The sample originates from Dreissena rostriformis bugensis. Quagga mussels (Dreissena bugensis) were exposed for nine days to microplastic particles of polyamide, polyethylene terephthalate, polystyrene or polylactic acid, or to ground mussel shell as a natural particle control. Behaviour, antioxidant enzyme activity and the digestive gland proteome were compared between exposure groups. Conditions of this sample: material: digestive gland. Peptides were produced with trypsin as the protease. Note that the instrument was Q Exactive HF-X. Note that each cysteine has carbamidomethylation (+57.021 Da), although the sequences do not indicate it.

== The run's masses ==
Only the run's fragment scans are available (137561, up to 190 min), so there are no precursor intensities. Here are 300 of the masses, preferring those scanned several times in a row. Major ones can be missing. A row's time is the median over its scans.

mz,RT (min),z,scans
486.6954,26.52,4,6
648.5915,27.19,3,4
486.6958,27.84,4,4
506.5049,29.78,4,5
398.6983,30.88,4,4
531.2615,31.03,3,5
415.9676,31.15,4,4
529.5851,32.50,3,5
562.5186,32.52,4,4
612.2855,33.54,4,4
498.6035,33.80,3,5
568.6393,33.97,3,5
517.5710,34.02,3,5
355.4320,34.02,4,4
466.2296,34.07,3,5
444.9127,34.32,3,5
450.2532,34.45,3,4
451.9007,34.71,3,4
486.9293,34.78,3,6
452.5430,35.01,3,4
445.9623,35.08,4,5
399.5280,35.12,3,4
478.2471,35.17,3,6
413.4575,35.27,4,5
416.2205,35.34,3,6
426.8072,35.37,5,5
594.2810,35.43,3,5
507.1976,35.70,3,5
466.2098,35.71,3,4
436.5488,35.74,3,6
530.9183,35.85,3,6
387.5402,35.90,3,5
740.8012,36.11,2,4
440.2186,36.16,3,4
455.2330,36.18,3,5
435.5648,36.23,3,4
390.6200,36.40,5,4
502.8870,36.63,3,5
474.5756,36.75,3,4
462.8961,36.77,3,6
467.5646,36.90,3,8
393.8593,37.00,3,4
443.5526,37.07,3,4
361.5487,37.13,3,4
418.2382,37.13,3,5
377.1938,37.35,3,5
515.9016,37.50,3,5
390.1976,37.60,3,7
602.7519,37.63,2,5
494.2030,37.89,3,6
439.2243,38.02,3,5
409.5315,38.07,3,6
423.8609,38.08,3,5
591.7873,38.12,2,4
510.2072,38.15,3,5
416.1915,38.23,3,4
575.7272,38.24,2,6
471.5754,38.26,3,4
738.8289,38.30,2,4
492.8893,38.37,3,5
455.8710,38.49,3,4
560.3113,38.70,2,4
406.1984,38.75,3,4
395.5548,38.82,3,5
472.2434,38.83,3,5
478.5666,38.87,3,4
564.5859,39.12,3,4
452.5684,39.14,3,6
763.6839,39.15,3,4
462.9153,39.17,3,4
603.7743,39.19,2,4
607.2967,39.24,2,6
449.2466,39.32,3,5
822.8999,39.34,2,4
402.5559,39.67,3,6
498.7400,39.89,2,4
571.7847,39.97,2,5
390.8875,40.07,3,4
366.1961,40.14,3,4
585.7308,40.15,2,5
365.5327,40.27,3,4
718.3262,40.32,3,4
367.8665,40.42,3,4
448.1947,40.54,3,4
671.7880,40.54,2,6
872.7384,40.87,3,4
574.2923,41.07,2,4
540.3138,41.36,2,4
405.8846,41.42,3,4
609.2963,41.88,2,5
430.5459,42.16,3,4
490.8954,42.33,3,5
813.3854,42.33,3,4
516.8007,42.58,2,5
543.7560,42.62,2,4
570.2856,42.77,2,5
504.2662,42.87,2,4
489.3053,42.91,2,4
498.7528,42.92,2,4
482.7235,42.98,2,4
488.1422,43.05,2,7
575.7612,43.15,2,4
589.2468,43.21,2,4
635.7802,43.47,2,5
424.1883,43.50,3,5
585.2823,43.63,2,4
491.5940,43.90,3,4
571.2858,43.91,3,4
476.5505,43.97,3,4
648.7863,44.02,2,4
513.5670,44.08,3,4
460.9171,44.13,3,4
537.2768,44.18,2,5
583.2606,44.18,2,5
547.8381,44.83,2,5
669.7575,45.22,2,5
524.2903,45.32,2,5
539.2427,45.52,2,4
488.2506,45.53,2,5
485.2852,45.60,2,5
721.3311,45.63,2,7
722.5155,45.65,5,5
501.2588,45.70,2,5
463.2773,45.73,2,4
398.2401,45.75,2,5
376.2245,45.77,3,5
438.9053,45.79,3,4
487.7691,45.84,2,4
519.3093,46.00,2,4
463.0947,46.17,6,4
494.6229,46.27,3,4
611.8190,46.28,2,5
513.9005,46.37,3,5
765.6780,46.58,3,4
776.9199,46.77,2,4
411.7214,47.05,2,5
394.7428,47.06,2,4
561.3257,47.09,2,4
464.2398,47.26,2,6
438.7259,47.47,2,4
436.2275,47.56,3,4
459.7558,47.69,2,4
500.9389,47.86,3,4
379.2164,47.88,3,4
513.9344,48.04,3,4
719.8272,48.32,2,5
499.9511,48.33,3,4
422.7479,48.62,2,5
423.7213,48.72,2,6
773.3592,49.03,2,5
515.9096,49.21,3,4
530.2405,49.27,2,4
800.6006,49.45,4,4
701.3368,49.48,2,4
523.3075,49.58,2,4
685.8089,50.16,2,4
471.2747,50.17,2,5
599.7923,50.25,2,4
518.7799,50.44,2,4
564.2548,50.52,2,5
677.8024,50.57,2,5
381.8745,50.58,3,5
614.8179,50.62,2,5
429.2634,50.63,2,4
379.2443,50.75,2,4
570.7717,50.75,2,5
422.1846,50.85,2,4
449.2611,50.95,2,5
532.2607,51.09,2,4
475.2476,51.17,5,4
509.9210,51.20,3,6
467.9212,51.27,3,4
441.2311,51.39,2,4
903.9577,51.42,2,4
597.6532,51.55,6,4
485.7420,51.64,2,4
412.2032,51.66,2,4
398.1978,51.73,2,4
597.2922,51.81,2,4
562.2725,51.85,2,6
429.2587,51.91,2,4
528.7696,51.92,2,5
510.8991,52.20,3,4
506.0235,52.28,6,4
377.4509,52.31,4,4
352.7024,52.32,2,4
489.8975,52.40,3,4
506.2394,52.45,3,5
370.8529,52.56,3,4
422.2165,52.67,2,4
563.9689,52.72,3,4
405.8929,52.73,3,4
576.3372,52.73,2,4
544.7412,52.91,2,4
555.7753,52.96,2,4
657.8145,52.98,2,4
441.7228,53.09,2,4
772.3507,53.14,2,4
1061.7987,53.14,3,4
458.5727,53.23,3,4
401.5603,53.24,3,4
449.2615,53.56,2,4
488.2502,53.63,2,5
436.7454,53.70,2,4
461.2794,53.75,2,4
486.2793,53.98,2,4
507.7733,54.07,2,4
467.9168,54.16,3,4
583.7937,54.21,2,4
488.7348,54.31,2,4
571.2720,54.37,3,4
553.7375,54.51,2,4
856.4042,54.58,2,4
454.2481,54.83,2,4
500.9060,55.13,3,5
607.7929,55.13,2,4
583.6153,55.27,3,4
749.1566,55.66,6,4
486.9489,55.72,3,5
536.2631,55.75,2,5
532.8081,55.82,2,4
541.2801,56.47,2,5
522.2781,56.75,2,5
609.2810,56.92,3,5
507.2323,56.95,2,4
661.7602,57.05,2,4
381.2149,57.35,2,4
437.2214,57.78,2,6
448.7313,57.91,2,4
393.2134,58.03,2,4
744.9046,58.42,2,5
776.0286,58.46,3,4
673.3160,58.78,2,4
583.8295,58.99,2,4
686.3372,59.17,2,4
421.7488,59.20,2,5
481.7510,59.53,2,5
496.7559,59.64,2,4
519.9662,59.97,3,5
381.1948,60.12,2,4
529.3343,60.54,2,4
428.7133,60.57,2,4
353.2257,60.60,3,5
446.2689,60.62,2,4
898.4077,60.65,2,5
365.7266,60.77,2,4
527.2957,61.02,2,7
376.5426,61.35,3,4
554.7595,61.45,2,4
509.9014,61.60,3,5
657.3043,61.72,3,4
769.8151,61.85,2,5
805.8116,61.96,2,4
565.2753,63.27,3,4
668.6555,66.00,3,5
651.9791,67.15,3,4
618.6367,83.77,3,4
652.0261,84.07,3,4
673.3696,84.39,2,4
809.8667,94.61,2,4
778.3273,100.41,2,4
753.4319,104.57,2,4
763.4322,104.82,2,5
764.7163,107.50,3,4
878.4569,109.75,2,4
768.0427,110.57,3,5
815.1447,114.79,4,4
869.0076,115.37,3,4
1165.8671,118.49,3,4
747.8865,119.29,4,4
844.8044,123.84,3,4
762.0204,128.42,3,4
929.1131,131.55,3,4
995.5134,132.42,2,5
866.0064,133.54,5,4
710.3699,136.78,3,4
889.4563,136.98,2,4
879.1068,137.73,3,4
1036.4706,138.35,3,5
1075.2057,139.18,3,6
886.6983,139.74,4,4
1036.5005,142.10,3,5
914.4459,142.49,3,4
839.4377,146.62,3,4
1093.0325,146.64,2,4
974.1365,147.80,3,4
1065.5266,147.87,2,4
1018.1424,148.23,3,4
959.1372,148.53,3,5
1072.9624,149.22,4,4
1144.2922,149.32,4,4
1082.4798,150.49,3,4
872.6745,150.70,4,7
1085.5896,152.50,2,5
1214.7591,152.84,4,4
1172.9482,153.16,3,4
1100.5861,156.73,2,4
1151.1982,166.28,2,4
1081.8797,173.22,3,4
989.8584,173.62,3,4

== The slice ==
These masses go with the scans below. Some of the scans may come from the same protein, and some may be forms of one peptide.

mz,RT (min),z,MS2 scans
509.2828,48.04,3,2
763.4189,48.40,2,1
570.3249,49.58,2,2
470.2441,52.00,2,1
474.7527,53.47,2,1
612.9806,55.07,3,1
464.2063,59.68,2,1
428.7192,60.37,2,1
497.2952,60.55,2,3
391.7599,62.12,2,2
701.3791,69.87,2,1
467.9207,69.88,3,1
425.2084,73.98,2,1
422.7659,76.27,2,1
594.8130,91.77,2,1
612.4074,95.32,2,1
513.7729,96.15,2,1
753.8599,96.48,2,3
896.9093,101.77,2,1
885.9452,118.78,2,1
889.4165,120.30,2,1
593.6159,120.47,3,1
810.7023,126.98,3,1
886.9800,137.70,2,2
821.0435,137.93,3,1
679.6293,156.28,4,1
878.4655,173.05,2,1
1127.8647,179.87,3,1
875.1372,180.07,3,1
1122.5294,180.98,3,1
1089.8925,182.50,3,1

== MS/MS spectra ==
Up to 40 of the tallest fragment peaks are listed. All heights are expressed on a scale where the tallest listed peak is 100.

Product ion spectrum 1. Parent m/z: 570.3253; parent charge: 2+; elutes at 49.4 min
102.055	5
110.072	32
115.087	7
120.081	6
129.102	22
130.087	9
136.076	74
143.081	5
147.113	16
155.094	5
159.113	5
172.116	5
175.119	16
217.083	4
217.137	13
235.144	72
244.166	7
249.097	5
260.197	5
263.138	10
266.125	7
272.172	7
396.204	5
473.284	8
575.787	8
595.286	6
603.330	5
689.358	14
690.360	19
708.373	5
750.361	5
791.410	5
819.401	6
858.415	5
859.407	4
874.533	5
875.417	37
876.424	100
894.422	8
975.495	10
Peak assignments:
* 102.055 = immonium E
* 110.072 = immonium H
* 129.102 = y1-H2O
* 130.087 = y1-NH3
* 147.113 = y1
* 249.097 = b2-NH3
* 260.197 = y2
* 266.125 = b2
* 396.204 = b7-H2O++
* 595.286 = b5
* 690.360 = b6-H2O
* 708.373 = b6
* 791.410 = b7-H2O
* 874.533 = y8
Hits: {"HQETVITALK": 0.99}

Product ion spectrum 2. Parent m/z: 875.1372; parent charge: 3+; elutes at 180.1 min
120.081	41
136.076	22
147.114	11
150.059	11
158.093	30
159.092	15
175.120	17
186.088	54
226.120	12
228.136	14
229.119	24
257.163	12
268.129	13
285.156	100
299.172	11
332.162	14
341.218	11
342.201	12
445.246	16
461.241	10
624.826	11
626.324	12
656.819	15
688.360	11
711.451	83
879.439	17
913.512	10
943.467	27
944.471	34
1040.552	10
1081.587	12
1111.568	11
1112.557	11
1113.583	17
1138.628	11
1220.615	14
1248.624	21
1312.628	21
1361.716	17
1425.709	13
Peak assignments:
* 120.081 = immonium F
* 158.093 = a2
* 175.120 = y1
* 186.088 = b2
* 228.136 = IN internal
* 257.163 = a3
* 268.129 = b3-NH3
* 285.156 = b3
* 299.172 = AIN internal
* 341.218 = INL internal
* 461.241 = LFEA internal
* 656.819 = y11++
* 711.451 = y6
* 913.512 = y8
* 1081.587 = y19-CH4SO++
* 1111.568 = y10-CH4SO
* 1113.583 = y19++
* 1312.628 = y11
* 1361.716 = y12-CH4SO
* 1425.709 = y12
Hits: {"NAVLFEAINLIIHM(ox)DSDPNLLVR": 0.90}

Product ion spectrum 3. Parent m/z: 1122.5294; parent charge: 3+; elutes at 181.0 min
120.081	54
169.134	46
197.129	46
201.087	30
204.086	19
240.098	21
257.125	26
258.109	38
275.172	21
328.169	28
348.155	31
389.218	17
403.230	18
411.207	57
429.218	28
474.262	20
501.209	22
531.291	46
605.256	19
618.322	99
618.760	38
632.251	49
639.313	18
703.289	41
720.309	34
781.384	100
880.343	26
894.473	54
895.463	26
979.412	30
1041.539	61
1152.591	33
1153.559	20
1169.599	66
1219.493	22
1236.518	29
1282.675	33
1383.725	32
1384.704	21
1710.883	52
Peak assignments:
* 120.081 = immonium F
* 169.134 = PV-CO internal
* 197.129 = PV internal
* 201.087 = AE internal
* 240.098 = b2-NH3
* 257.125 = b2
* 258.109 = QE internal
* 275.172 = y2
* 328.169 = PVM internal
* 348.155 = EFA internal
* 389.218 = IQF internal
* 403.230 = y3
* 429.218 = PVMT internal
* 474.262 = y4
* 501.209 = b4-NH3
* 531.291 = y5
* 618.322 = y6
* 632.251 = b5-NH3
* 703.289 = b6-NH3
* 720.309 = b6
* 781.384 = y7
* 880.343 = b7
* 894.473 = y8
* 979.412 = b8
* 1041.539 = y9
* 1169.599 = y10
* 1219.493 = b10-NH3
* 1236.518 = b10
* 1282.675 = y11
* 1383.725 = y12
* 1710.883 = y15
Hits: {"QQFNMACVQEFAEAPVMTIQFLYSGAQQK with an M+1 precursor": 0.99}

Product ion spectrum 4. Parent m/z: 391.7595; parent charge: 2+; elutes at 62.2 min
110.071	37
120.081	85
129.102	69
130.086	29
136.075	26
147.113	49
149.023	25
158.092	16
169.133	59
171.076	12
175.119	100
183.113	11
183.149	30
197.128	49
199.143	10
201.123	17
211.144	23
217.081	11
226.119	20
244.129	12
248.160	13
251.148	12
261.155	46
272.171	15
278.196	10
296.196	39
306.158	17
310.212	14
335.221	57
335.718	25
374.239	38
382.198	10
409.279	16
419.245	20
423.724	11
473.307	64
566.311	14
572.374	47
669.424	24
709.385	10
Peak assignments:
* 129.102 = y1-H2O
* 130.086 = y1-NH3
* 147.113 = y1
* 183.149 = a2
* 211.144 = b2
* 244.129 = y2-NH3
* 261.155 = y2
* 296.196 = PVV internal
* 310.212 = b3
* 335.221 = y6++
* 374.239 = y3
* 409.279 = b4
* 473.307 = y4
* 572.374 = y5
* 669.424 = y6
Hits: {"LPVVLNK": 0.99}

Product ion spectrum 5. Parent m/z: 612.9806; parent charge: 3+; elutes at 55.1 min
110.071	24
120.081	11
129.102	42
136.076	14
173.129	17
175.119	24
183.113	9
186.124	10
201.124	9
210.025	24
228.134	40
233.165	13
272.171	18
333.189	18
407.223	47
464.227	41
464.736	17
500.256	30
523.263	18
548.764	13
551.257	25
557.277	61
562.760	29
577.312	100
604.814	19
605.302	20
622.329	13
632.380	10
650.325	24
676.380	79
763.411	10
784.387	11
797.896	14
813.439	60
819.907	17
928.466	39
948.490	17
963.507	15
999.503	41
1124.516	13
Peak assignments:
* 136.076 = immonium Y
* 175.119 = y1
* 464.736 = b8-H2O++
* 632.380 = y6
* 797.896 = y14++
* 928.466 = b8-H2O
* 948.490 = y9
Hits: {"KNPEEYKGCVSLAVSR": 0.90}
Apparently also in the isolation window: LNADHVIMGTR (2+, m/z 613.82): b2 228.134, y3 333.189, y4 464.227, b5 551.257, y5 577.312, b6 650.325, y6 676.380, b7 763.411, y7 813.439, y9 999.503

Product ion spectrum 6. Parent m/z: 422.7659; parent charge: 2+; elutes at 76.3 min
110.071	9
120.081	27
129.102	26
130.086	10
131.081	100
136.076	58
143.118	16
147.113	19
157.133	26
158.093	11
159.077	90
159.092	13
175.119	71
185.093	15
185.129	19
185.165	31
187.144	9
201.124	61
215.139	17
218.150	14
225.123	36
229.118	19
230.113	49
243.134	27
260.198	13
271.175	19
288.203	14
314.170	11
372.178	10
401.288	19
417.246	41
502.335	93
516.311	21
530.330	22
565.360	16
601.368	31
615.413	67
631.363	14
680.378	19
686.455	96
Peak assignments:
* 131.081 = a2
* 157.133 = AL-CO internal
* 158.093 = y1-NH3
* 159.077 = b2
* 175.119 = y1
* 185.129 = AL internal
* 187.144 = LT-CO internal
* 215.139 = LT internal
* 230.113 = b3
* 271.175 = y2-NH3
* 288.203 = y2
* 401.288 = y3
* 502.335 = y4
* 615.413 = y5
* 686.455 = y6
Hits: {"SAALTLLR": 0.99}

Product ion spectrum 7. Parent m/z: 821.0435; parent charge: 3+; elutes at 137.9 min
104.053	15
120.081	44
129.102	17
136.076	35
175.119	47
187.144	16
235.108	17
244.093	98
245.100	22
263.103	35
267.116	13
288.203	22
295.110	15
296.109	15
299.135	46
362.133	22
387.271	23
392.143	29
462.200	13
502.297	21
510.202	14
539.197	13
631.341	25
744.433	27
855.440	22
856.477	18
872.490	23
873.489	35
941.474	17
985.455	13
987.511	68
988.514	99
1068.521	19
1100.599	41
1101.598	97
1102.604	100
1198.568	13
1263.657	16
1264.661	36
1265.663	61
Peak assignments:
* 104.053 = immonium M
* 120.081 = immonium F
* 129.102 = y1-H2O
* 136.076 = immonium Y
* 235.108 = a2
* 263.103 = b2
* 392.143 = b3
* 985.455 = y17++
* 1198.568 = y10
Hits: {"FDEVVGLDYSHAFVDMCNTLK with an M+1 precursor": 0.60, "anything else": 0.40}

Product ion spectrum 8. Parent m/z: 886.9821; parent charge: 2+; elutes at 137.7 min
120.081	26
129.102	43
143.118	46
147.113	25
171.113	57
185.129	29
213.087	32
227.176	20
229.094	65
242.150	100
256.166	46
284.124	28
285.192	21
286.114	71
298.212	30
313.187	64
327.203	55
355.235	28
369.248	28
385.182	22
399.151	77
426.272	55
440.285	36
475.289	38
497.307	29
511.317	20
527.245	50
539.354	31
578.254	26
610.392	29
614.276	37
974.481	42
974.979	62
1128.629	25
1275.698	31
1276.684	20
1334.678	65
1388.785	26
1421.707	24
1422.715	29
Peak assignments:
* 120.081 = immonium F
* 129.102 = y1-H2O
* 147.113 = y1
* 229.094 = b2
* 285.192 = y3-H2O
* 286.114 = b3
* 385.182 = b4
* 1128.629 = y10
* 1275.698 = y11
* 1388.785 = y12
Hits: {"NNGVLFENDLLQIGVK": 0.90}
Apparently also in the isolation window: AVAALLAVPDADKSPQMNEFLSQIK (3+, m/z 886.14): b2 171.113, b3 242.150, b4 313.187, b5 426.272, y4 475.289, b6 539.354, b7 610.392, y11 1334.678, y12 1421.707

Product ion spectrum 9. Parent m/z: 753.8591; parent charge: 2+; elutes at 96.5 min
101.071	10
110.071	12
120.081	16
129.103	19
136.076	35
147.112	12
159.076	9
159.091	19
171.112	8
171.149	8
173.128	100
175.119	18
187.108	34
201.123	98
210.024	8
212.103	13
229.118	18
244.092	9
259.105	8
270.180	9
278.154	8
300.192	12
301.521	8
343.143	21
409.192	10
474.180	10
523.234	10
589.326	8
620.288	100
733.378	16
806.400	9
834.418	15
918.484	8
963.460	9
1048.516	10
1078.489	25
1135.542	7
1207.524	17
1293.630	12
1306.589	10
Peak assignments:
* 129.103 = y1-H2O
* 147.112 = y1
* 173.128 = a2
* 201.123 = b2
* 212.103 = PN internal
* 229.118 = VE internal
* 278.154 = y2
* 300.192 = b3
* 343.143 = PNM internal
* 409.192 = y3
* 474.180 = PNMM internal
* 523.234 = y4
* 620.288 = y5
* 733.378 = y6
* 834.418 = y7
* 963.460 = y8
* 1078.489 = y9
* 1207.524 = y10
* 1306.589 = y11
Hits: {"SIVEDETLPNMMK": 0.99}

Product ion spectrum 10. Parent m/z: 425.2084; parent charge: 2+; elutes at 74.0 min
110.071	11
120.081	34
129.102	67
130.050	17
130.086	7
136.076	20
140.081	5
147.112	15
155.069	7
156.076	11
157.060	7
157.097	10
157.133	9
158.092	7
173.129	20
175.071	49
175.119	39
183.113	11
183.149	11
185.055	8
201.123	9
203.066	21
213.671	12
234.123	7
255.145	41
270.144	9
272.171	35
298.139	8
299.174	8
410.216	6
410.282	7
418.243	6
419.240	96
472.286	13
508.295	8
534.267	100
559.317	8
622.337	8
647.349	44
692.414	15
Peak assignments:
* 120.081 = immonium F
* 158.092 = y1-NH3
* 173.129 = SL-CO internal
* 175.071 = a2
* 175.119 = y1
* 183.113 = SL-H2O internal
* 185.055 = b2-H2O
* 201.123 = SL internal
* 203.066 = b2
* 255.145 = y2-NH3
* 272.171 = y2
* 298.139 = b3-H2O
* 419.240 = y3
* 534.267 = y4
* 647.349 = y5
Hits: {"DSLDFPR": 0.90}

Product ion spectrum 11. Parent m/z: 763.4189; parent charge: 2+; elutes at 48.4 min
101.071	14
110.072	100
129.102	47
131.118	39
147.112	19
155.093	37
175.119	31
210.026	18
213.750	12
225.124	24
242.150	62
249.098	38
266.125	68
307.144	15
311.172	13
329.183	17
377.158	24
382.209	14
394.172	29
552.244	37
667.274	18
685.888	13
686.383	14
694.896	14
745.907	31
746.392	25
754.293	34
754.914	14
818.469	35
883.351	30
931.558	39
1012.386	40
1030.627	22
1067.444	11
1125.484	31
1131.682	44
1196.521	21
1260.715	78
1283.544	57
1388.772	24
Peak assignments:
* 101.071 = immonium Q
* 110.072 = immonium H
* 175.119 = y1
* 249.098 = b2-NH3
* 266.125 = b2
* 377.158 = b3-H2O
* 685.888 = y12-H2O++
* 686.383 = y12-NH3++
* 694.896 = y12++
* 754.914 = parent-NH3++
* 818.469 = y7
* 931.558 = y8
* 1030.627 = y9
* 1131.682 = y10
* 1260.715 = y11
* 1388.772 = y12
Hits: {"HQETVITALKTER": 0.99}

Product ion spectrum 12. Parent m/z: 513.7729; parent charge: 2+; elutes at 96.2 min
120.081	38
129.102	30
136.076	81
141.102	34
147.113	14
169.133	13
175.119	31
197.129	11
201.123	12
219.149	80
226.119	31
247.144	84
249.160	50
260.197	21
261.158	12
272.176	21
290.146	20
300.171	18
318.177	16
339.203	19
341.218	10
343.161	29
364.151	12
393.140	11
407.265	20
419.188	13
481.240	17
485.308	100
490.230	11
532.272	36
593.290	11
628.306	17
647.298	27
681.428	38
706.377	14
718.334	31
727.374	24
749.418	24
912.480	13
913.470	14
Peak assignments:
* 120.081 = immonium F
* 129.102 = y1-H2O
* 136.076 = immonium Y
* 147.113 = y1
* 261.158 = y2
* 272.176 = a2
* 300.171 = b2
* 318.177 = y3
* 481.240 = y4
* 628.306 = y5
* 727.374 = y6
* 913.470 = y7
Hits: {"LWVFYGNK": 0.99}
Apparently also in the isolation window: TKYEAIIADLEDR (3+, m/z 512.94): y1 175.119, y2 290.146, y3 419.188, y4 532.272, b5 593.290, y5 647.298, b6 706.377, y6 718.334

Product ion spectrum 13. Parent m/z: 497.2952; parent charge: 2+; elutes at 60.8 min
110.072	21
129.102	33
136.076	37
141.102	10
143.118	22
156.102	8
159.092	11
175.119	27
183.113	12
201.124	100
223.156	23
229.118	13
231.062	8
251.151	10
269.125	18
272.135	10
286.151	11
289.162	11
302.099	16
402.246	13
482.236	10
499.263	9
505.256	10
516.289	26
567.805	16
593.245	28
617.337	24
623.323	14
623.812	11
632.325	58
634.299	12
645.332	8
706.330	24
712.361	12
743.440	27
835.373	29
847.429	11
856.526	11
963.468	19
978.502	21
Peak assignments:
* 110.072 = immonium H
* 175.119 = y1
* 223.156 = a2
* 251.151 = b2
* 743.440 = y6
* 856.526 = y7
Hits: {"HIIQDVLR": 0.90}

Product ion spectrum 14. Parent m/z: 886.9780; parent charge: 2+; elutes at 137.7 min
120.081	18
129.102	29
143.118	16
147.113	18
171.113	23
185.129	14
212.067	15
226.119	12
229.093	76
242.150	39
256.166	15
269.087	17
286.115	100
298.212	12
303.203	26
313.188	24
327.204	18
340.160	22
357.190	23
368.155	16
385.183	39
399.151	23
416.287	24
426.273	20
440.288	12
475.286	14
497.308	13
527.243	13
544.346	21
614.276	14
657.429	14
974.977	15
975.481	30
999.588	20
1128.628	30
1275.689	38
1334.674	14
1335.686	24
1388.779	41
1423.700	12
Same precursor as scan 8 and at about the same time. Shared peaks include that scan's b2, b3, b4, y1, y10, y11 and y12.
Peak assignments:
* 120.081 = immonium F
* 129.102 = y1-H2O
* 147.113 = y1
* 212.067 = b2-NH3
* 229.093 = b2
* 269.087 = b3-NH3
* 286.115 = b3
* 303.203 = y3
* 357.190 = a4
* 368.155 = b4-NH3
* 385.183 = b4
* 416.287 = y4
* 544.346 = y5
* 657.429 = y6
* 999.588 = y9
* 1128.628 = y10
* 1275.689 = y11
* 1388.779 = y12
Hits: {"NNGVLFENDLLQIGVK": 0.99}
Apparently also in the isolation window: AVAALLAVPDADKSPQMNEFLSQIK (3+, m/z 886.14): b2 171.113, b3 242.150, b4 313.188, b5 426.273, y4 475.286, y11 1334.674

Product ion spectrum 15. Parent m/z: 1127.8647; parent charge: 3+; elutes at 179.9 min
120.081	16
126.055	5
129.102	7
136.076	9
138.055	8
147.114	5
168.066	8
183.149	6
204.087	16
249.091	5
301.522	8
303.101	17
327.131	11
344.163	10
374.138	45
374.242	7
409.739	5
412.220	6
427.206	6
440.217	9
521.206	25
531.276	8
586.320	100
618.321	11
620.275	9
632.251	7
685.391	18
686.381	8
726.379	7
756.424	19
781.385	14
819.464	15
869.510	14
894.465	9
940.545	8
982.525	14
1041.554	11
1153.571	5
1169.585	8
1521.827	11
Peak assignments:
* 120.081 = immonium F
* 129.102 = y1-H2O
* 136.076 = immonium Y
* 147.114 = y1
* 618.321 = y6
* 632.251 = b5-NH3
* 781.385 = y7
* 894.465 = y8
* 1041.554 = y9
* 1169.585 = y10
Hits: {"QQFNMACVQEFAEAPVM(ox)TIQFLYSGAQQK with an M+1 precursor": 0.50, "anything else": 0.50}

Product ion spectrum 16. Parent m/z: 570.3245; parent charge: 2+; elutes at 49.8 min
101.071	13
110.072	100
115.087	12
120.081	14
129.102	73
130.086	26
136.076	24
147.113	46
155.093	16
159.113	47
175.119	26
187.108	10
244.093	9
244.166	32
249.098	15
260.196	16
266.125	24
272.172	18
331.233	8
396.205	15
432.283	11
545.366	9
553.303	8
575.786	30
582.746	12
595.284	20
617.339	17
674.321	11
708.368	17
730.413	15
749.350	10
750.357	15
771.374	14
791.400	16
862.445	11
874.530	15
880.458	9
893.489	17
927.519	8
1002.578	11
The same precursor as scan 1 and at about the same time. Shared peaks include that scan's b2, b5, b6, y1, y2 and y8.
Peak assignments:
* 101.071 = immonium Q
* 110.072 = immonium H
* 129.102 = y1-H2O
* 130.086 = y1-NH3
* 147.113 = y1
* 249.098 = b2-NH3
* 260.196 = y2
* 266.125 = b2
* 331.233 = y3
* 396.205 = b7-H2O++
* 432.283 = y4
* 545.366 = y5
* 595.284 = b5
* 708.368 = b6
* 791.400 = b7-H2O
* 862.445 = b8-H2O
* 874.530 = y8
* 880.458 = b8
* 1002.578 = y9
Hits: {"HQETVITALK": 0.99}

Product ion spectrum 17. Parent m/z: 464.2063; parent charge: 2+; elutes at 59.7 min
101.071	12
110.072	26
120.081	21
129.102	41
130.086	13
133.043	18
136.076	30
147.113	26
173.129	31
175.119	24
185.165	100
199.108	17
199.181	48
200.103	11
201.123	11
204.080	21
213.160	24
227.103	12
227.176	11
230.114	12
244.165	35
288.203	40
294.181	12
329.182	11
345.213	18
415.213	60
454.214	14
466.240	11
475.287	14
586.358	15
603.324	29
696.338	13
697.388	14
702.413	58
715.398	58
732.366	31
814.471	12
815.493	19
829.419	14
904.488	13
Peak assignments:
* 120.081 = immonium F
* 129.102 = y1-H2O
* 130.086 = y1-NH3
* 133.043 = a1
* 147.113 = y1
* 204.080 = a2
* 294.181 = y2
* 454.214 = y3
* 696.338 = y5
Hits: {"CAELCFK": 0.90}

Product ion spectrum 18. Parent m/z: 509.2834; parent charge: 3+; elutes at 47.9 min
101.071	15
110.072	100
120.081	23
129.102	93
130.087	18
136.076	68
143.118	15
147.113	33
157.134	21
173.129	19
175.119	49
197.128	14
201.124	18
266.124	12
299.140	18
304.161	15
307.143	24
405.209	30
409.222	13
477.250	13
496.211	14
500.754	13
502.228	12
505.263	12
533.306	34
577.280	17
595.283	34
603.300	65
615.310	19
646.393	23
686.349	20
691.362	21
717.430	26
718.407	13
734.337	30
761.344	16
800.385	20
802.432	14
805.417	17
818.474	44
Same neutral mass as scan 11, at another charge. The peaks in common include that scan's b2, y1 and y7.
Peak assignments:
* 101.071 = immonium Q
* 110.072 = immonium H
* 175.119 = y1
* 266.124 = b2
* 304.161 = y2
* 405.209 = y3
* 496.211 = b4
* 533.306 = y4
* 577.280 = b5-H2O
* 595.283 = b5
* 646.393 = y5
* 717.430 = y6
* 818.474 = y7
Hits: {"HQETVITALKTER": 0.99}

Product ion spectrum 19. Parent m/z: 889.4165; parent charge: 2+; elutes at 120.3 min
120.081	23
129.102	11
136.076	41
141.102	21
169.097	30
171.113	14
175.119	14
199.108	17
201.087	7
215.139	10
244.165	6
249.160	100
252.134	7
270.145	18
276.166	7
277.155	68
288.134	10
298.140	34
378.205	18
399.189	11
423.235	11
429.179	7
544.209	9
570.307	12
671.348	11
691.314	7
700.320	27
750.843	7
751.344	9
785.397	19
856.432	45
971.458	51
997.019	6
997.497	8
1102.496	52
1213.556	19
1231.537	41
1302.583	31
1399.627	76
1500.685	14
Peak assignments:
* 120.081 = immonium F
* 136.076 = immonium Y
* 141.102 = PA-CO internal
* 169.097 = PA internal
* 171.113 = TP-CO internal
* 175.119 = y1
* 199.108 = TP internal
* 201.087 = AE internal
* 215.139 = IT internal
* 249.160 = a2
* 252.134 = TPA-H2O internal
* 270.145 = TPA internal
* 276.166 = y2
* 277.155 = b2
* 298.140 = PAE internal
* 378.205 = b3
* 399.189 = TPAE internal
* 423.235 = y3
* 429.179 = PAEM internal
* 544.209 = PAEMD internal
* 570.307 = y4
* 671.348 = y5
* 691.314 = y12-H2O++
* 700.320 = y12++
* 750.843 = y13++
* 751.344 = y13++ 13C
* 785.397 = y6
* 856.432 = y7
* 971.458 = y8
* 1102.496 = y9
* 1231.537 = y10
* 1302.583 = y11
* 1399.627 = y12
* 1500.685 = y13
Hits: {"YITPAEMDANTFFTR with an M+1 precursor": 0.99}

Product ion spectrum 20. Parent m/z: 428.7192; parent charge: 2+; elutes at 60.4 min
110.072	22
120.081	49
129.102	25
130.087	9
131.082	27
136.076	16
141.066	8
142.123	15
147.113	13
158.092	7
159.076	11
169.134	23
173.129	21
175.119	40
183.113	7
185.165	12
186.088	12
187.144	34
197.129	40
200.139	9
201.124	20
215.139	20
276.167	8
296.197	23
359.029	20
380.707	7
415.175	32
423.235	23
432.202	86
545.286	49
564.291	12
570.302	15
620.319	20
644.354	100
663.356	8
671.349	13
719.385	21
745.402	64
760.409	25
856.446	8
Peak assignments:
* 120.081 = immonium F
* 158.092 = a2
* 175.119 = y1
* 186.088 = b2
* 276.167 = y2
* 423.235 = y3
* 570.302 = y4
* 671.349 = y5
Hits: {"ANTFFTR": 0.85, "anything else": 0.15}

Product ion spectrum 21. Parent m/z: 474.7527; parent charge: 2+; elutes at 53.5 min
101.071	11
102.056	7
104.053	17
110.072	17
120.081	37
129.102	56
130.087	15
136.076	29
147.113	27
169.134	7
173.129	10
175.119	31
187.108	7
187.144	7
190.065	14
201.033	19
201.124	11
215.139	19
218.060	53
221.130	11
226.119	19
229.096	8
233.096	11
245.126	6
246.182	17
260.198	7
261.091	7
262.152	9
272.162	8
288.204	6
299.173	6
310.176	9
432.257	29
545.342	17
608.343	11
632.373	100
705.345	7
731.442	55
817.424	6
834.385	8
Peak assignments:
* 173.129 = SL-CO internal
* 175.119 = y1
* 187.108 = VS internal
* 190.065 = a2
* 201.124 = SL internal
* 218.060 = b2
* 245.126 = y2-NH3
* 262.152 = y2
* 272.162 = SLA internal
* 432.257 = y4
* 545.342 = y5
* 632.373 = y6
* 731.442 = y7
Hits: {"GCVSLAVSR": 0.90}

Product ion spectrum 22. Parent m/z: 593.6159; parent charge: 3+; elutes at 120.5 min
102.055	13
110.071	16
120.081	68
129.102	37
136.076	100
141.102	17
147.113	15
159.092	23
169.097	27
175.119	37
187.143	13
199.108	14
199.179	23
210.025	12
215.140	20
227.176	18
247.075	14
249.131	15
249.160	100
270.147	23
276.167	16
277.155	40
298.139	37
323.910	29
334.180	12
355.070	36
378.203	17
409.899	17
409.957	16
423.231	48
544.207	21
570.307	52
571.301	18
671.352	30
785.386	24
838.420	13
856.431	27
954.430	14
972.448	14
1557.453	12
Peak assignments:
* 102.055 = immonium E
* 120.081 = immonium F
* 136.076 = immonium Y
* 141.102 = PA-CO internal
* 169.097 = PA internal
* 175.119 = y1
* 187.143 = IT-CO internal
* 199.108 = TP internal
* 215.140 = IT internal
* 247.075 = MD internal
* 249.160 = a2
* 270.147 = TPA internal
* 276.167 = y2
* 277.155 = b2
* 298.139 = PAE internal
* 378.203 = b3
* 423.231 = y3
* 544.207 = PAEMD internal
* 570.307 = y4
* 671.352 = y5
* 838.420 = y7-H2O
* 856.431 = y7
* 954.430 = y8-NH3
Hits: {"YITPAEMDANTFFTR with an M+2 precursor": 0.99}

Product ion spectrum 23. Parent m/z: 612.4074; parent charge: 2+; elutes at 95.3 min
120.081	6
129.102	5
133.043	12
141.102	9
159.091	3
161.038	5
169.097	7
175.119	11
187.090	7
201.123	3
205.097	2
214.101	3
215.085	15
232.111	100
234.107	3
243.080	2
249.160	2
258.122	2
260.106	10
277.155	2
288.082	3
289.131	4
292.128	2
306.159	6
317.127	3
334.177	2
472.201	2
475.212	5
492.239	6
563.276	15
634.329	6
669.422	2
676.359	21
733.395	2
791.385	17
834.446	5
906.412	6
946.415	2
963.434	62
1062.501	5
Peak assignments:
* 129.102 = y1-H2O
* 201.123 = b2
* 669.422 = y6
Hits: {"ISLKLPVVLNK": 0.60, "anything else": 0.40}
Apparently also in the isolation window: CVGDDIAWMR (2+, m/z 611.77): y1 175.119, b2 260.106, y2 306.159, b3 317.127, y3 492.239, y4 563.276, y5 676.359, y6 791.385, y7 906.412, y8 963.434, y9 1062.501

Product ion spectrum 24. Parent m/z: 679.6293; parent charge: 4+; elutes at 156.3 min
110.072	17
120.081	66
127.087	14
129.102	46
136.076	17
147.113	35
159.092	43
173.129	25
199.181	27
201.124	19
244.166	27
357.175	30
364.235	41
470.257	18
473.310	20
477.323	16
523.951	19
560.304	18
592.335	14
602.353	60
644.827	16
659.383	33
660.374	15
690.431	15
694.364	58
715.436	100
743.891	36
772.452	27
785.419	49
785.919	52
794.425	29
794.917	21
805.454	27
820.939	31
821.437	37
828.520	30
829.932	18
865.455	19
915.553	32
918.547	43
Peak assignments:
* 110.072 = immonium H
* 129.102 = y1-H2O
* 147.113 = y1
* 173.129 = VT-CO internal
* 199.181 = a2
* 201.124 = VT internal
* 357.175 = IEN internal
* 364.235 = b3
* 473.310 = y4
* 477.323 = b4
* 602.353 = y5
* 644.827 = b11++
* 694.364 = b12++
* 715.436 = y6
* 743.891 = b13++
* 785.419 = b14-H2O++
* 785.919 = b14-H2O++ 13C
* 794.425 = b14++
* 820.939 = b15-H2O++
* 821.437 = b15-H2O++ 13C
* 828.520 = y7
* 829.932 = b15++
* 865.455 = b16++
* 915.553 = y8
Hits: {"IIHLLNDQHM(ox)GVVTAAASLIENLVK": 0.99}

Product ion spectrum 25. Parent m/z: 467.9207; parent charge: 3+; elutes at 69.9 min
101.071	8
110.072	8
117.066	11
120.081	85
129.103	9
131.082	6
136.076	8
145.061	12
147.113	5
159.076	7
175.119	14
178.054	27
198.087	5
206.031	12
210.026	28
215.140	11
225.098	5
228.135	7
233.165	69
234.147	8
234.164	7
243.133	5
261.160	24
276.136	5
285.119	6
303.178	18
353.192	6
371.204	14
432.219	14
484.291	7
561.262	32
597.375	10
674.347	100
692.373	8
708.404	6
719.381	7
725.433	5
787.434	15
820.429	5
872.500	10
Peak assignments:
* 101.071 = immonium Q
* 110.072 = immonium H
* 117.066 = a2
* 120.081 = immonium F
* 129.103 = y1-H2O
* 145.061 = b2
* 147.113 = y1
* 234.147 = y2
* 285.119 = b4-H2O
* 353.192 = y3-H2O
* 371.204 = y3
* 484.291 = y4
* 597.375 = y5
* 708.404 = y6-NH3
* 725.433 = y6
* 872.500 = y7
Hits: {"SGSAVQFQLLHSK": 0.99}

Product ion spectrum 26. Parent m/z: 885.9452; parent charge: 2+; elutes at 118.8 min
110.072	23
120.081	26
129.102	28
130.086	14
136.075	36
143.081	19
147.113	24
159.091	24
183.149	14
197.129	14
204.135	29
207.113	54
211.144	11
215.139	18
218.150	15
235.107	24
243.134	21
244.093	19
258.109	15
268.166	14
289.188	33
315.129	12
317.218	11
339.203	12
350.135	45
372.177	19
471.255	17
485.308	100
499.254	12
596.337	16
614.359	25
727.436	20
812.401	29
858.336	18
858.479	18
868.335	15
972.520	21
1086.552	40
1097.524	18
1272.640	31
Peak assignments:
* 129.102 = y1-H2O
* 130.086 = y1-NH3
* 143.081 = b2
* 147.113 = y1
* 159.091 = immonium W
* 197.129 = PV internal
* 215.139 = IE-CO internal
* 218.150 = y2
* 243.134 = IE internal
* 244.093 = ADG internal
* 258.109 = AAD internal
* 268.166 = PVA internal
* 289.188 = y3
* 315.129 = AADG internal
* 339.203 = PVAA internal
* 471.255 = a6
* 485.308 = y5
* 499.254 = b6
* 596.337 = y6-H2O
* 727.436 = y7
* 858.479 = y8
* 972.520 = y9
* 1272.640 = y11
Hits: {"AAADGLWNNMIEPVAAK": 0.99}
Apparently also in the isolation window: SFDYCDGISTCFLGK (2+, m/z 885.37): y2 204.135, b2 235.107, y3 317.218, b3 350.135, y7 812.401, y10 1097.524

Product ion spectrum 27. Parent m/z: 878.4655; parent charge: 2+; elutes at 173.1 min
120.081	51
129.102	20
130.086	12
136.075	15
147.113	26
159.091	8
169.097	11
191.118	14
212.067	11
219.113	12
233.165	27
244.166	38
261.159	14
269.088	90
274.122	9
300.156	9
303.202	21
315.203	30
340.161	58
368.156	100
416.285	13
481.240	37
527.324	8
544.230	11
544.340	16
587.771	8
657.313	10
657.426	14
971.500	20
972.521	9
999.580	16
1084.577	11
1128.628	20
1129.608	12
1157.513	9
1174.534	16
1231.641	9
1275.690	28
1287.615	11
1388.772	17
Peak assignments:
* 120.081 = immonium F
* 129.102 = y1-H2O
* 130.086 = y1-NH3
* 147.113 = y1
* 212.067 = b2
* 233.165 = LF-CO internal
* 261.159 = LF internal
* 269.088 = b3
* 303.202 = y3
* 340.161 = a4
* 368.156 = b4
* 416.285 = y4
* 481.240 = b5
* 527.324 = y5-NH3
* 544.340 = y5
* 657.426 = y6
* 999.580 = y9
* 1128.628 = y10
* 1275.690 = y11
* 1388.772 = y12
Hits: {"N(-nh3)NGVLFENDLLQIGVK": 0.35, "NN(-nh3)GVLFENDLLQIGVK": 0.35, "anything else": 0.30}

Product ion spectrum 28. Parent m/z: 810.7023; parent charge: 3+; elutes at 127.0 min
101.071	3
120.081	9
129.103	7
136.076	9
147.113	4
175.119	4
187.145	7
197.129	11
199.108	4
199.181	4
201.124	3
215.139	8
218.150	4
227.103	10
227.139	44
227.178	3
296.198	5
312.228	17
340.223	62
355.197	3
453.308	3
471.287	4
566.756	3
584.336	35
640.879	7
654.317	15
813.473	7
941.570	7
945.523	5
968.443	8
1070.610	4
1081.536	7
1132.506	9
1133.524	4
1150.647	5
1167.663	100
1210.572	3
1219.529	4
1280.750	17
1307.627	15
Peak assignments:
* 101.071 = a2
* 120.081 = immonium F
* 129.103 = y1-H2O
* 136.076 = immonium Y
* 147.113 = y1
* 566.756 = y9++
* 1132.506 = y9
* 1219.529 = y10
Hits: {"AGTNEIDLSYFSPDCFHLSEK": 0.60, "anything else": 0.40}

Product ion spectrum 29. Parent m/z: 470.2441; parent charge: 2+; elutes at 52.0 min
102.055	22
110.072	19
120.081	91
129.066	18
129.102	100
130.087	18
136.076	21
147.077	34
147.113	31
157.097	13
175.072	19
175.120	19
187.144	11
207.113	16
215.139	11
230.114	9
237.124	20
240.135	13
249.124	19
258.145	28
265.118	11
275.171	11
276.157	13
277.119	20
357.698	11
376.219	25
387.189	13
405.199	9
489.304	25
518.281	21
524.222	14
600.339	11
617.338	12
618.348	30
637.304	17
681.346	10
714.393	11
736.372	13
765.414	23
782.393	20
Peak assignments:
* 102.055 = immonium E
* 120.081 = immonium F
* 129.102 = y1-H2O
* 130.087 = y1-NH3
* 147.077 = a2
* 147.113 = y1
* 175.072 = b2
* 187.144 = LT-CO internal
* 215.139 = LT internal
* 230.114 = TQ internal
* 249.124 = FE-CO internal
* 258.145 = y2-NH3
* 275.171 = y2
* 277.119 = FE internal
* 376.219 = y3
* 489.304 = y4
* 600.339 = y5-H2O
* 618.348 = y5
* 765.414 = y6
Hits: {"SSFELTQK": 0.99}

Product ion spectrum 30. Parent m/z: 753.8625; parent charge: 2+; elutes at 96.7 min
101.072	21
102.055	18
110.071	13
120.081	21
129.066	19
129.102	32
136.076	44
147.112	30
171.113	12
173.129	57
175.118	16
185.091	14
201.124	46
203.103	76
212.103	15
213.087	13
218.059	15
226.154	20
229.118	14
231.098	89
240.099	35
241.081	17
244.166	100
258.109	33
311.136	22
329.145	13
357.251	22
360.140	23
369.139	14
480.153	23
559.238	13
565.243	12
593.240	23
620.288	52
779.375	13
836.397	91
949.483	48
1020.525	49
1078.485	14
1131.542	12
The same precursor as scan 9 and at about the same time. Recurring here: that scan's b2, y1, y5 and y9.
Peak assignments:
* 102.055 = immonium E
* 129.102 = y1-H2O
* 147.112 = y1
* 173.129 = a2
* 201.124 = b2
* 620.288 = y5
* 1078.485 = y9
Hits: {"SIVEDETLPNMMK": 0.90}

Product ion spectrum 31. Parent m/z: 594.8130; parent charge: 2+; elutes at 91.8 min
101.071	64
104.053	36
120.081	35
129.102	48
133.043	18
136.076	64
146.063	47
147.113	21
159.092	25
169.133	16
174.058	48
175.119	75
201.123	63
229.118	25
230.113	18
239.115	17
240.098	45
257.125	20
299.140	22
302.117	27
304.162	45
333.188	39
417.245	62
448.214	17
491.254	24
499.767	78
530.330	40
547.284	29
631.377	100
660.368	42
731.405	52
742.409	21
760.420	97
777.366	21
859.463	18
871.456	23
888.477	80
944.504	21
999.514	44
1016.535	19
Peak assignments:
* 101.071 = immonium Q
* 175.119 = y1
* 201.123 = a2
* 229.118 = b2
* 333.188 = y3
* 448.214 = y4
* 547.284 = y5
* 660.368 = y6
* 731.405 = y7
* 859.463 = y8
Hits: {"DLTQALVDTGR": 0.99}

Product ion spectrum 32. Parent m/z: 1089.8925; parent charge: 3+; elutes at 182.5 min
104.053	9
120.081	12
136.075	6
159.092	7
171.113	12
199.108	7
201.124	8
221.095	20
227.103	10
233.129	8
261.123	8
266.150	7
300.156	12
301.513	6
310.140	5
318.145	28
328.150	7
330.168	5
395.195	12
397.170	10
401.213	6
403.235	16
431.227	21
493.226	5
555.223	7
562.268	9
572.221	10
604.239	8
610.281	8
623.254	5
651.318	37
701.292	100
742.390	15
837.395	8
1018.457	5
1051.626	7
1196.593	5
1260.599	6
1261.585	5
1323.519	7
Peak assignments:
* 104.053 = immonium M
* 120.081 = immonium F
* 136.075 = immonium Y
* 201.124 = b2
* 330.168 = b3
* 401.213 = y3
* 493.226 = b4
* 742.390 = y6
* 1018.457 = y8
* 1196.593 = y10-CH4SO
* 1260.599 = y10
Hits: {"SIEYLQLSSITTADVLATVLEEM(ox)PPFPER with an M+2 precursor": 0.85, "anything else": 0.15}

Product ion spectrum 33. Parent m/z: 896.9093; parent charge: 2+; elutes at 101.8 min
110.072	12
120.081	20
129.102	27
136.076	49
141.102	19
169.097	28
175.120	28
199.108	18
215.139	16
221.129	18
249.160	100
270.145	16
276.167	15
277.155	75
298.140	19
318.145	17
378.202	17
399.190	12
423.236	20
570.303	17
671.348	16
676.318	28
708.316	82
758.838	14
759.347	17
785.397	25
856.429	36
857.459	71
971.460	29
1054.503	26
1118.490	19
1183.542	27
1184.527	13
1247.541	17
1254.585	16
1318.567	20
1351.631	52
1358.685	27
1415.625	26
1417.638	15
Relative to scan 20, the neutral mass is about 936.38 Da heavier. Shared peaks include that scan's y1, y2, y3, y4 and y5.
Peak assignments:
* 120.081 = immonium F
* 136.076 = immonium Y
* 141.102 = PA-CO internal
* 169.097 = PA internal
* 175.120 = y1
* 199.108 = TP internal
* 215.139 = IT internal
* 249.160 = a2
* 270.145 = TPA internal
* 276.167 = y2
* 277.155 = b2
* 298.140 = PAE internal
* 378.202 = b3
* 399.190 = TPAE internal
* 423.236 = y3
* 570.303 = y4
* 671.348 = y5
* 676.318 = y12-CH4SO++
* 708.316 = y12++
* 758.838 = y13++
* 785.397 = y6
* 856.429 = y7
* 971.460 = y8
* 1118.490 = y9
* 1183.542 = y10-CH4SO
* 1247.541 = y10
* 1318.567 = y11
* 1351.631 = y12-CH4SO
* 1415.625 = y12
Hits: {"YITPAEM(ox)DANTFFTR": 0.99}

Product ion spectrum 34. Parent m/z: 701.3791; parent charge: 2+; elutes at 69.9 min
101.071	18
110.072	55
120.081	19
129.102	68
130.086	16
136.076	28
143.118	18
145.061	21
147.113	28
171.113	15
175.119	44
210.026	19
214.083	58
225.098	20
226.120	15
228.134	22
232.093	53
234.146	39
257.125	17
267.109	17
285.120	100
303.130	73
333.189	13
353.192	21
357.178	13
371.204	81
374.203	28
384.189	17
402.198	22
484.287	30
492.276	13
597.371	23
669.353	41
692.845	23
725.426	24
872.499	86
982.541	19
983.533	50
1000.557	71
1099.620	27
The same neutral mass as scan 25, at another charge and at about the same time. Shared peaks include that scan's b2, y1, y2, y3, y4, y5, y6 and y7.
Peak assignments:
* 101.071 = immonium Q
* 110.072 = immonium H
* 120.081 = immonium F
* 129.102 = y1-H2O
* 130.086 = y1-NH3
* 143.118 = AV-CO internal
* 145.061 = b2
* 147.113 = y1
* 171.113 = AV internal
* 214.083 = b3-H2O
* 225.098 = HS internal
* 228.134 = VQ internal
* 232.093 = b3
* 234.146 = y2
* 285.120 = b4-H2O
* 303.130 = b4
* 353.192 = y3-H2O
* 371.204 = y3
* 374.203 = a5
* 384.189 = b5-H2O
* 402.198 = b5
* 484.287 = y4
* 597.371 = y5
* 725.426 = y6
* 872.499 = y7
* 982.541 = y8-H2O
* 983.533 = y8-NH3
* 1000.557 = y8
* 1099.620 = y9
Hits: {"SGSAVQFQLLHSK": 0.99}

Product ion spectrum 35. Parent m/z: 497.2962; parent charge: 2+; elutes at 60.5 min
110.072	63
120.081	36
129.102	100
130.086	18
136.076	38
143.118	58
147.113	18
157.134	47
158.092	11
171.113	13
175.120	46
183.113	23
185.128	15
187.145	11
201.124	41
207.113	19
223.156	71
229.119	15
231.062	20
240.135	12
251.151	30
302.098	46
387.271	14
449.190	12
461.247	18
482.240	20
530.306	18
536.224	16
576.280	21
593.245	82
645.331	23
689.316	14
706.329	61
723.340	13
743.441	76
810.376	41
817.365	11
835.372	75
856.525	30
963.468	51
The same precursor as scan 13 and at about the same time. The peaks in common include that scan's b2, y1, y6 and y7.
Peak assignments:
* 110.072 = immonium H
* 158.092 = y1-NH3
* 175.120 = y1
* 223.156 = a2
* 251.151 = b2
* 387.271 = y3
* 743.441 = y6
* 856.525 = y7
Hits: {"HIIQDVLR": 0.99}

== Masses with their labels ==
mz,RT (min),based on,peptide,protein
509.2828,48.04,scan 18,HQETVITALKTER,AP-2 complex subunit alpha (A0A9D4MXL7)
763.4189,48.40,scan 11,HQETVITALKTER,AP-2 complex subunit alpha (A0A9D4MXL7)
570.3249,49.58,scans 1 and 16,HQETVITALK,AP-2 complex subunit alpha (A0A9D4MXL7)
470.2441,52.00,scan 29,SSFELTQK,Methyltransferase type 11 domain-containing protein (A0A9D4R9N1)
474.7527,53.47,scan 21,GCVSLAVSR,AP-2 complex subunit alpha (A0A9D4MXL7)
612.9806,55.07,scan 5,KNPEEYKGCVSLAVSR,AP-2 complex subunit alpha (A0A9D4MXL7)
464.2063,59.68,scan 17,CAELCFK,Methyltransferase type 11 domain-containing protein (A0A9D4R9N1)
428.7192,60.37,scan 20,ANTFFTR,AP-2 complex subunit alpha (A0A9D4MXL7)
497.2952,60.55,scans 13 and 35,HIIQDVLR,AP-2 complex subunit alpha (A0A9D4MXL7)
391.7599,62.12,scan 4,LPVVLNK,AP-2 complex subunit alpha (A0A9D4MXL7)
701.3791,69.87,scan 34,SGSAVQFQLLHSK,AP-2 complex subunit alpha (A0A9D4MXL7)
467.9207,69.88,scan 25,SGSAVQFQLLHSK,AP-2 complex subunit alpha (A0A9D4MXL7)
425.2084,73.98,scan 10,DSLDFPR,Methyltransferase type 11 domain-containing protein (A0A9D4R9N1)
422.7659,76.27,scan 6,SAALTLLR,AP-2 complex subunit alpha (A0A9D4MXL7)
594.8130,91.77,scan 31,DLTQALVDTGR,"Phospholipase B1, membrane-associated (A0A9D4L5F2)"
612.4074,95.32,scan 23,ISLKLPVVLNK (uncertain),"AP-2 complex subunit alpha (A0A9D4MXL7), if the peptide is right"
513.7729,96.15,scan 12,LWVFYGNK,AP-2 complex subunit alpha (A0A9D4MXL7)
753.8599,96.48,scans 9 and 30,SIVEDETLPNMMK,"Phospholipase B1, membrane-associated (A0A9D4L5F2)"
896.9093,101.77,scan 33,YITPAEM(ox)DANTFFTR,AP-2 complex subunit alpha (A0A9D4MXL7)
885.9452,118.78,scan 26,AAADGLWNNMIEPVAAK,"Phospholipase B1, membrane-associated (A0A9D4L5F2)"
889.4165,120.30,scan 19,YITPAEMDANTFFTR with an M+1 precursor,AP-2 complex subunit alpha (A0A9D4MXL7)
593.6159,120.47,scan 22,YITPAEMDANTFFTR with an M+2 precursor,AP-2 complex subunit alpha (A0A9D4MXL7)
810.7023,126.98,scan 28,AGTNEIDLSYFSPDCFHLSEK (uncertain),"Phospholipase B1, membrane-associated (A0A9D4L5F2), if the peptide is right"
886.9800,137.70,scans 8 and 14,NNGVLFENDLLQIGVK,AP-2 complex subunit alpha (A0A9D4MXL7)
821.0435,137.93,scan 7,FDEVVGLDYSHAFVDMCNTLK with an M+1 precursor (uncertain),"Methyltransferase type 11 domain-containing protein (A0A9D4R9N1), if the peptide is right"
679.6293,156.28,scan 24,IIHLLNDQHM(ox)GVVTAAASLIENLVK,AP-2 complex subunit alpha (A0A9D4MXL7)
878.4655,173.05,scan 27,N(-nh3)NGVLFENDLLQIGVK (only a guess),"AP-2 complex subunit alpha (A0A9D4MXL7), if the peptide is right"
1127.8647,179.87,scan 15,QQFNMACVQEFAEAPVM(ox)TIQFLYSGAQQK with an M+1 precursor (uncertain),"AP-2 complex subunit alpha (A0A9D4MXL7), if the peptide is right"
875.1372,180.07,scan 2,NAVLFEAINLIIHM(ox)DSDPNLLVR,AP-2 complex subunit alpha (A0A9D4MXL7)
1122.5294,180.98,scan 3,QQFNMACVQEFAEAPVMTIQFLYSGAQQK with an M+1 precursor,AP-2 complex subunit alpha (A0A9D4MXL7)
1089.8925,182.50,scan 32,SIEYLQLSSITTADVLATVLEEM(ox)PPFPER with an M+2 precursor,AP-2 complex subunit alpha (A0A9D4MXL7)

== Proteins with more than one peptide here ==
- Scans 1, 2, 3, 4, 5, 6, 8, 11, 12, 13, 14, 16, 18, 19, 20, 21, 22, 24, 25, 32, 33, 34 and 35: 16 peptides of AP-2 complex subunit alpha (DPMN_008037, A0A9D4MXL7, Dreissena polymorpha). These scans cover residues 166-173, 191-231, 306-328, 368-380, 516-528, 556-563, 579-607, 740-755, 765-772, 813-841 and 846-867 of its 903 residues. Scans 15, 23 and 27 may belong here too.
- Scans 9, 26, 30 and 31: 3 peptides of Phospholipase B1, membrane-associated (DPMN_094841, A0A9D4L5F2, Dreissena polymorpha). These scans cover residues 123-135, 293-303 and 351-367 of its 474 residues. Scan 28 may belong here too.
- Scans 10, 17 and 29: 3 peptides of Methyltransferase type 11 domain-containing protein (DPMN_101365, A0A9D4R9N1, Dreissena polymorpha). These scans cover residues 73-79, 81-87 and 109-116 of its 295 residues. Scan 7 may belong here too.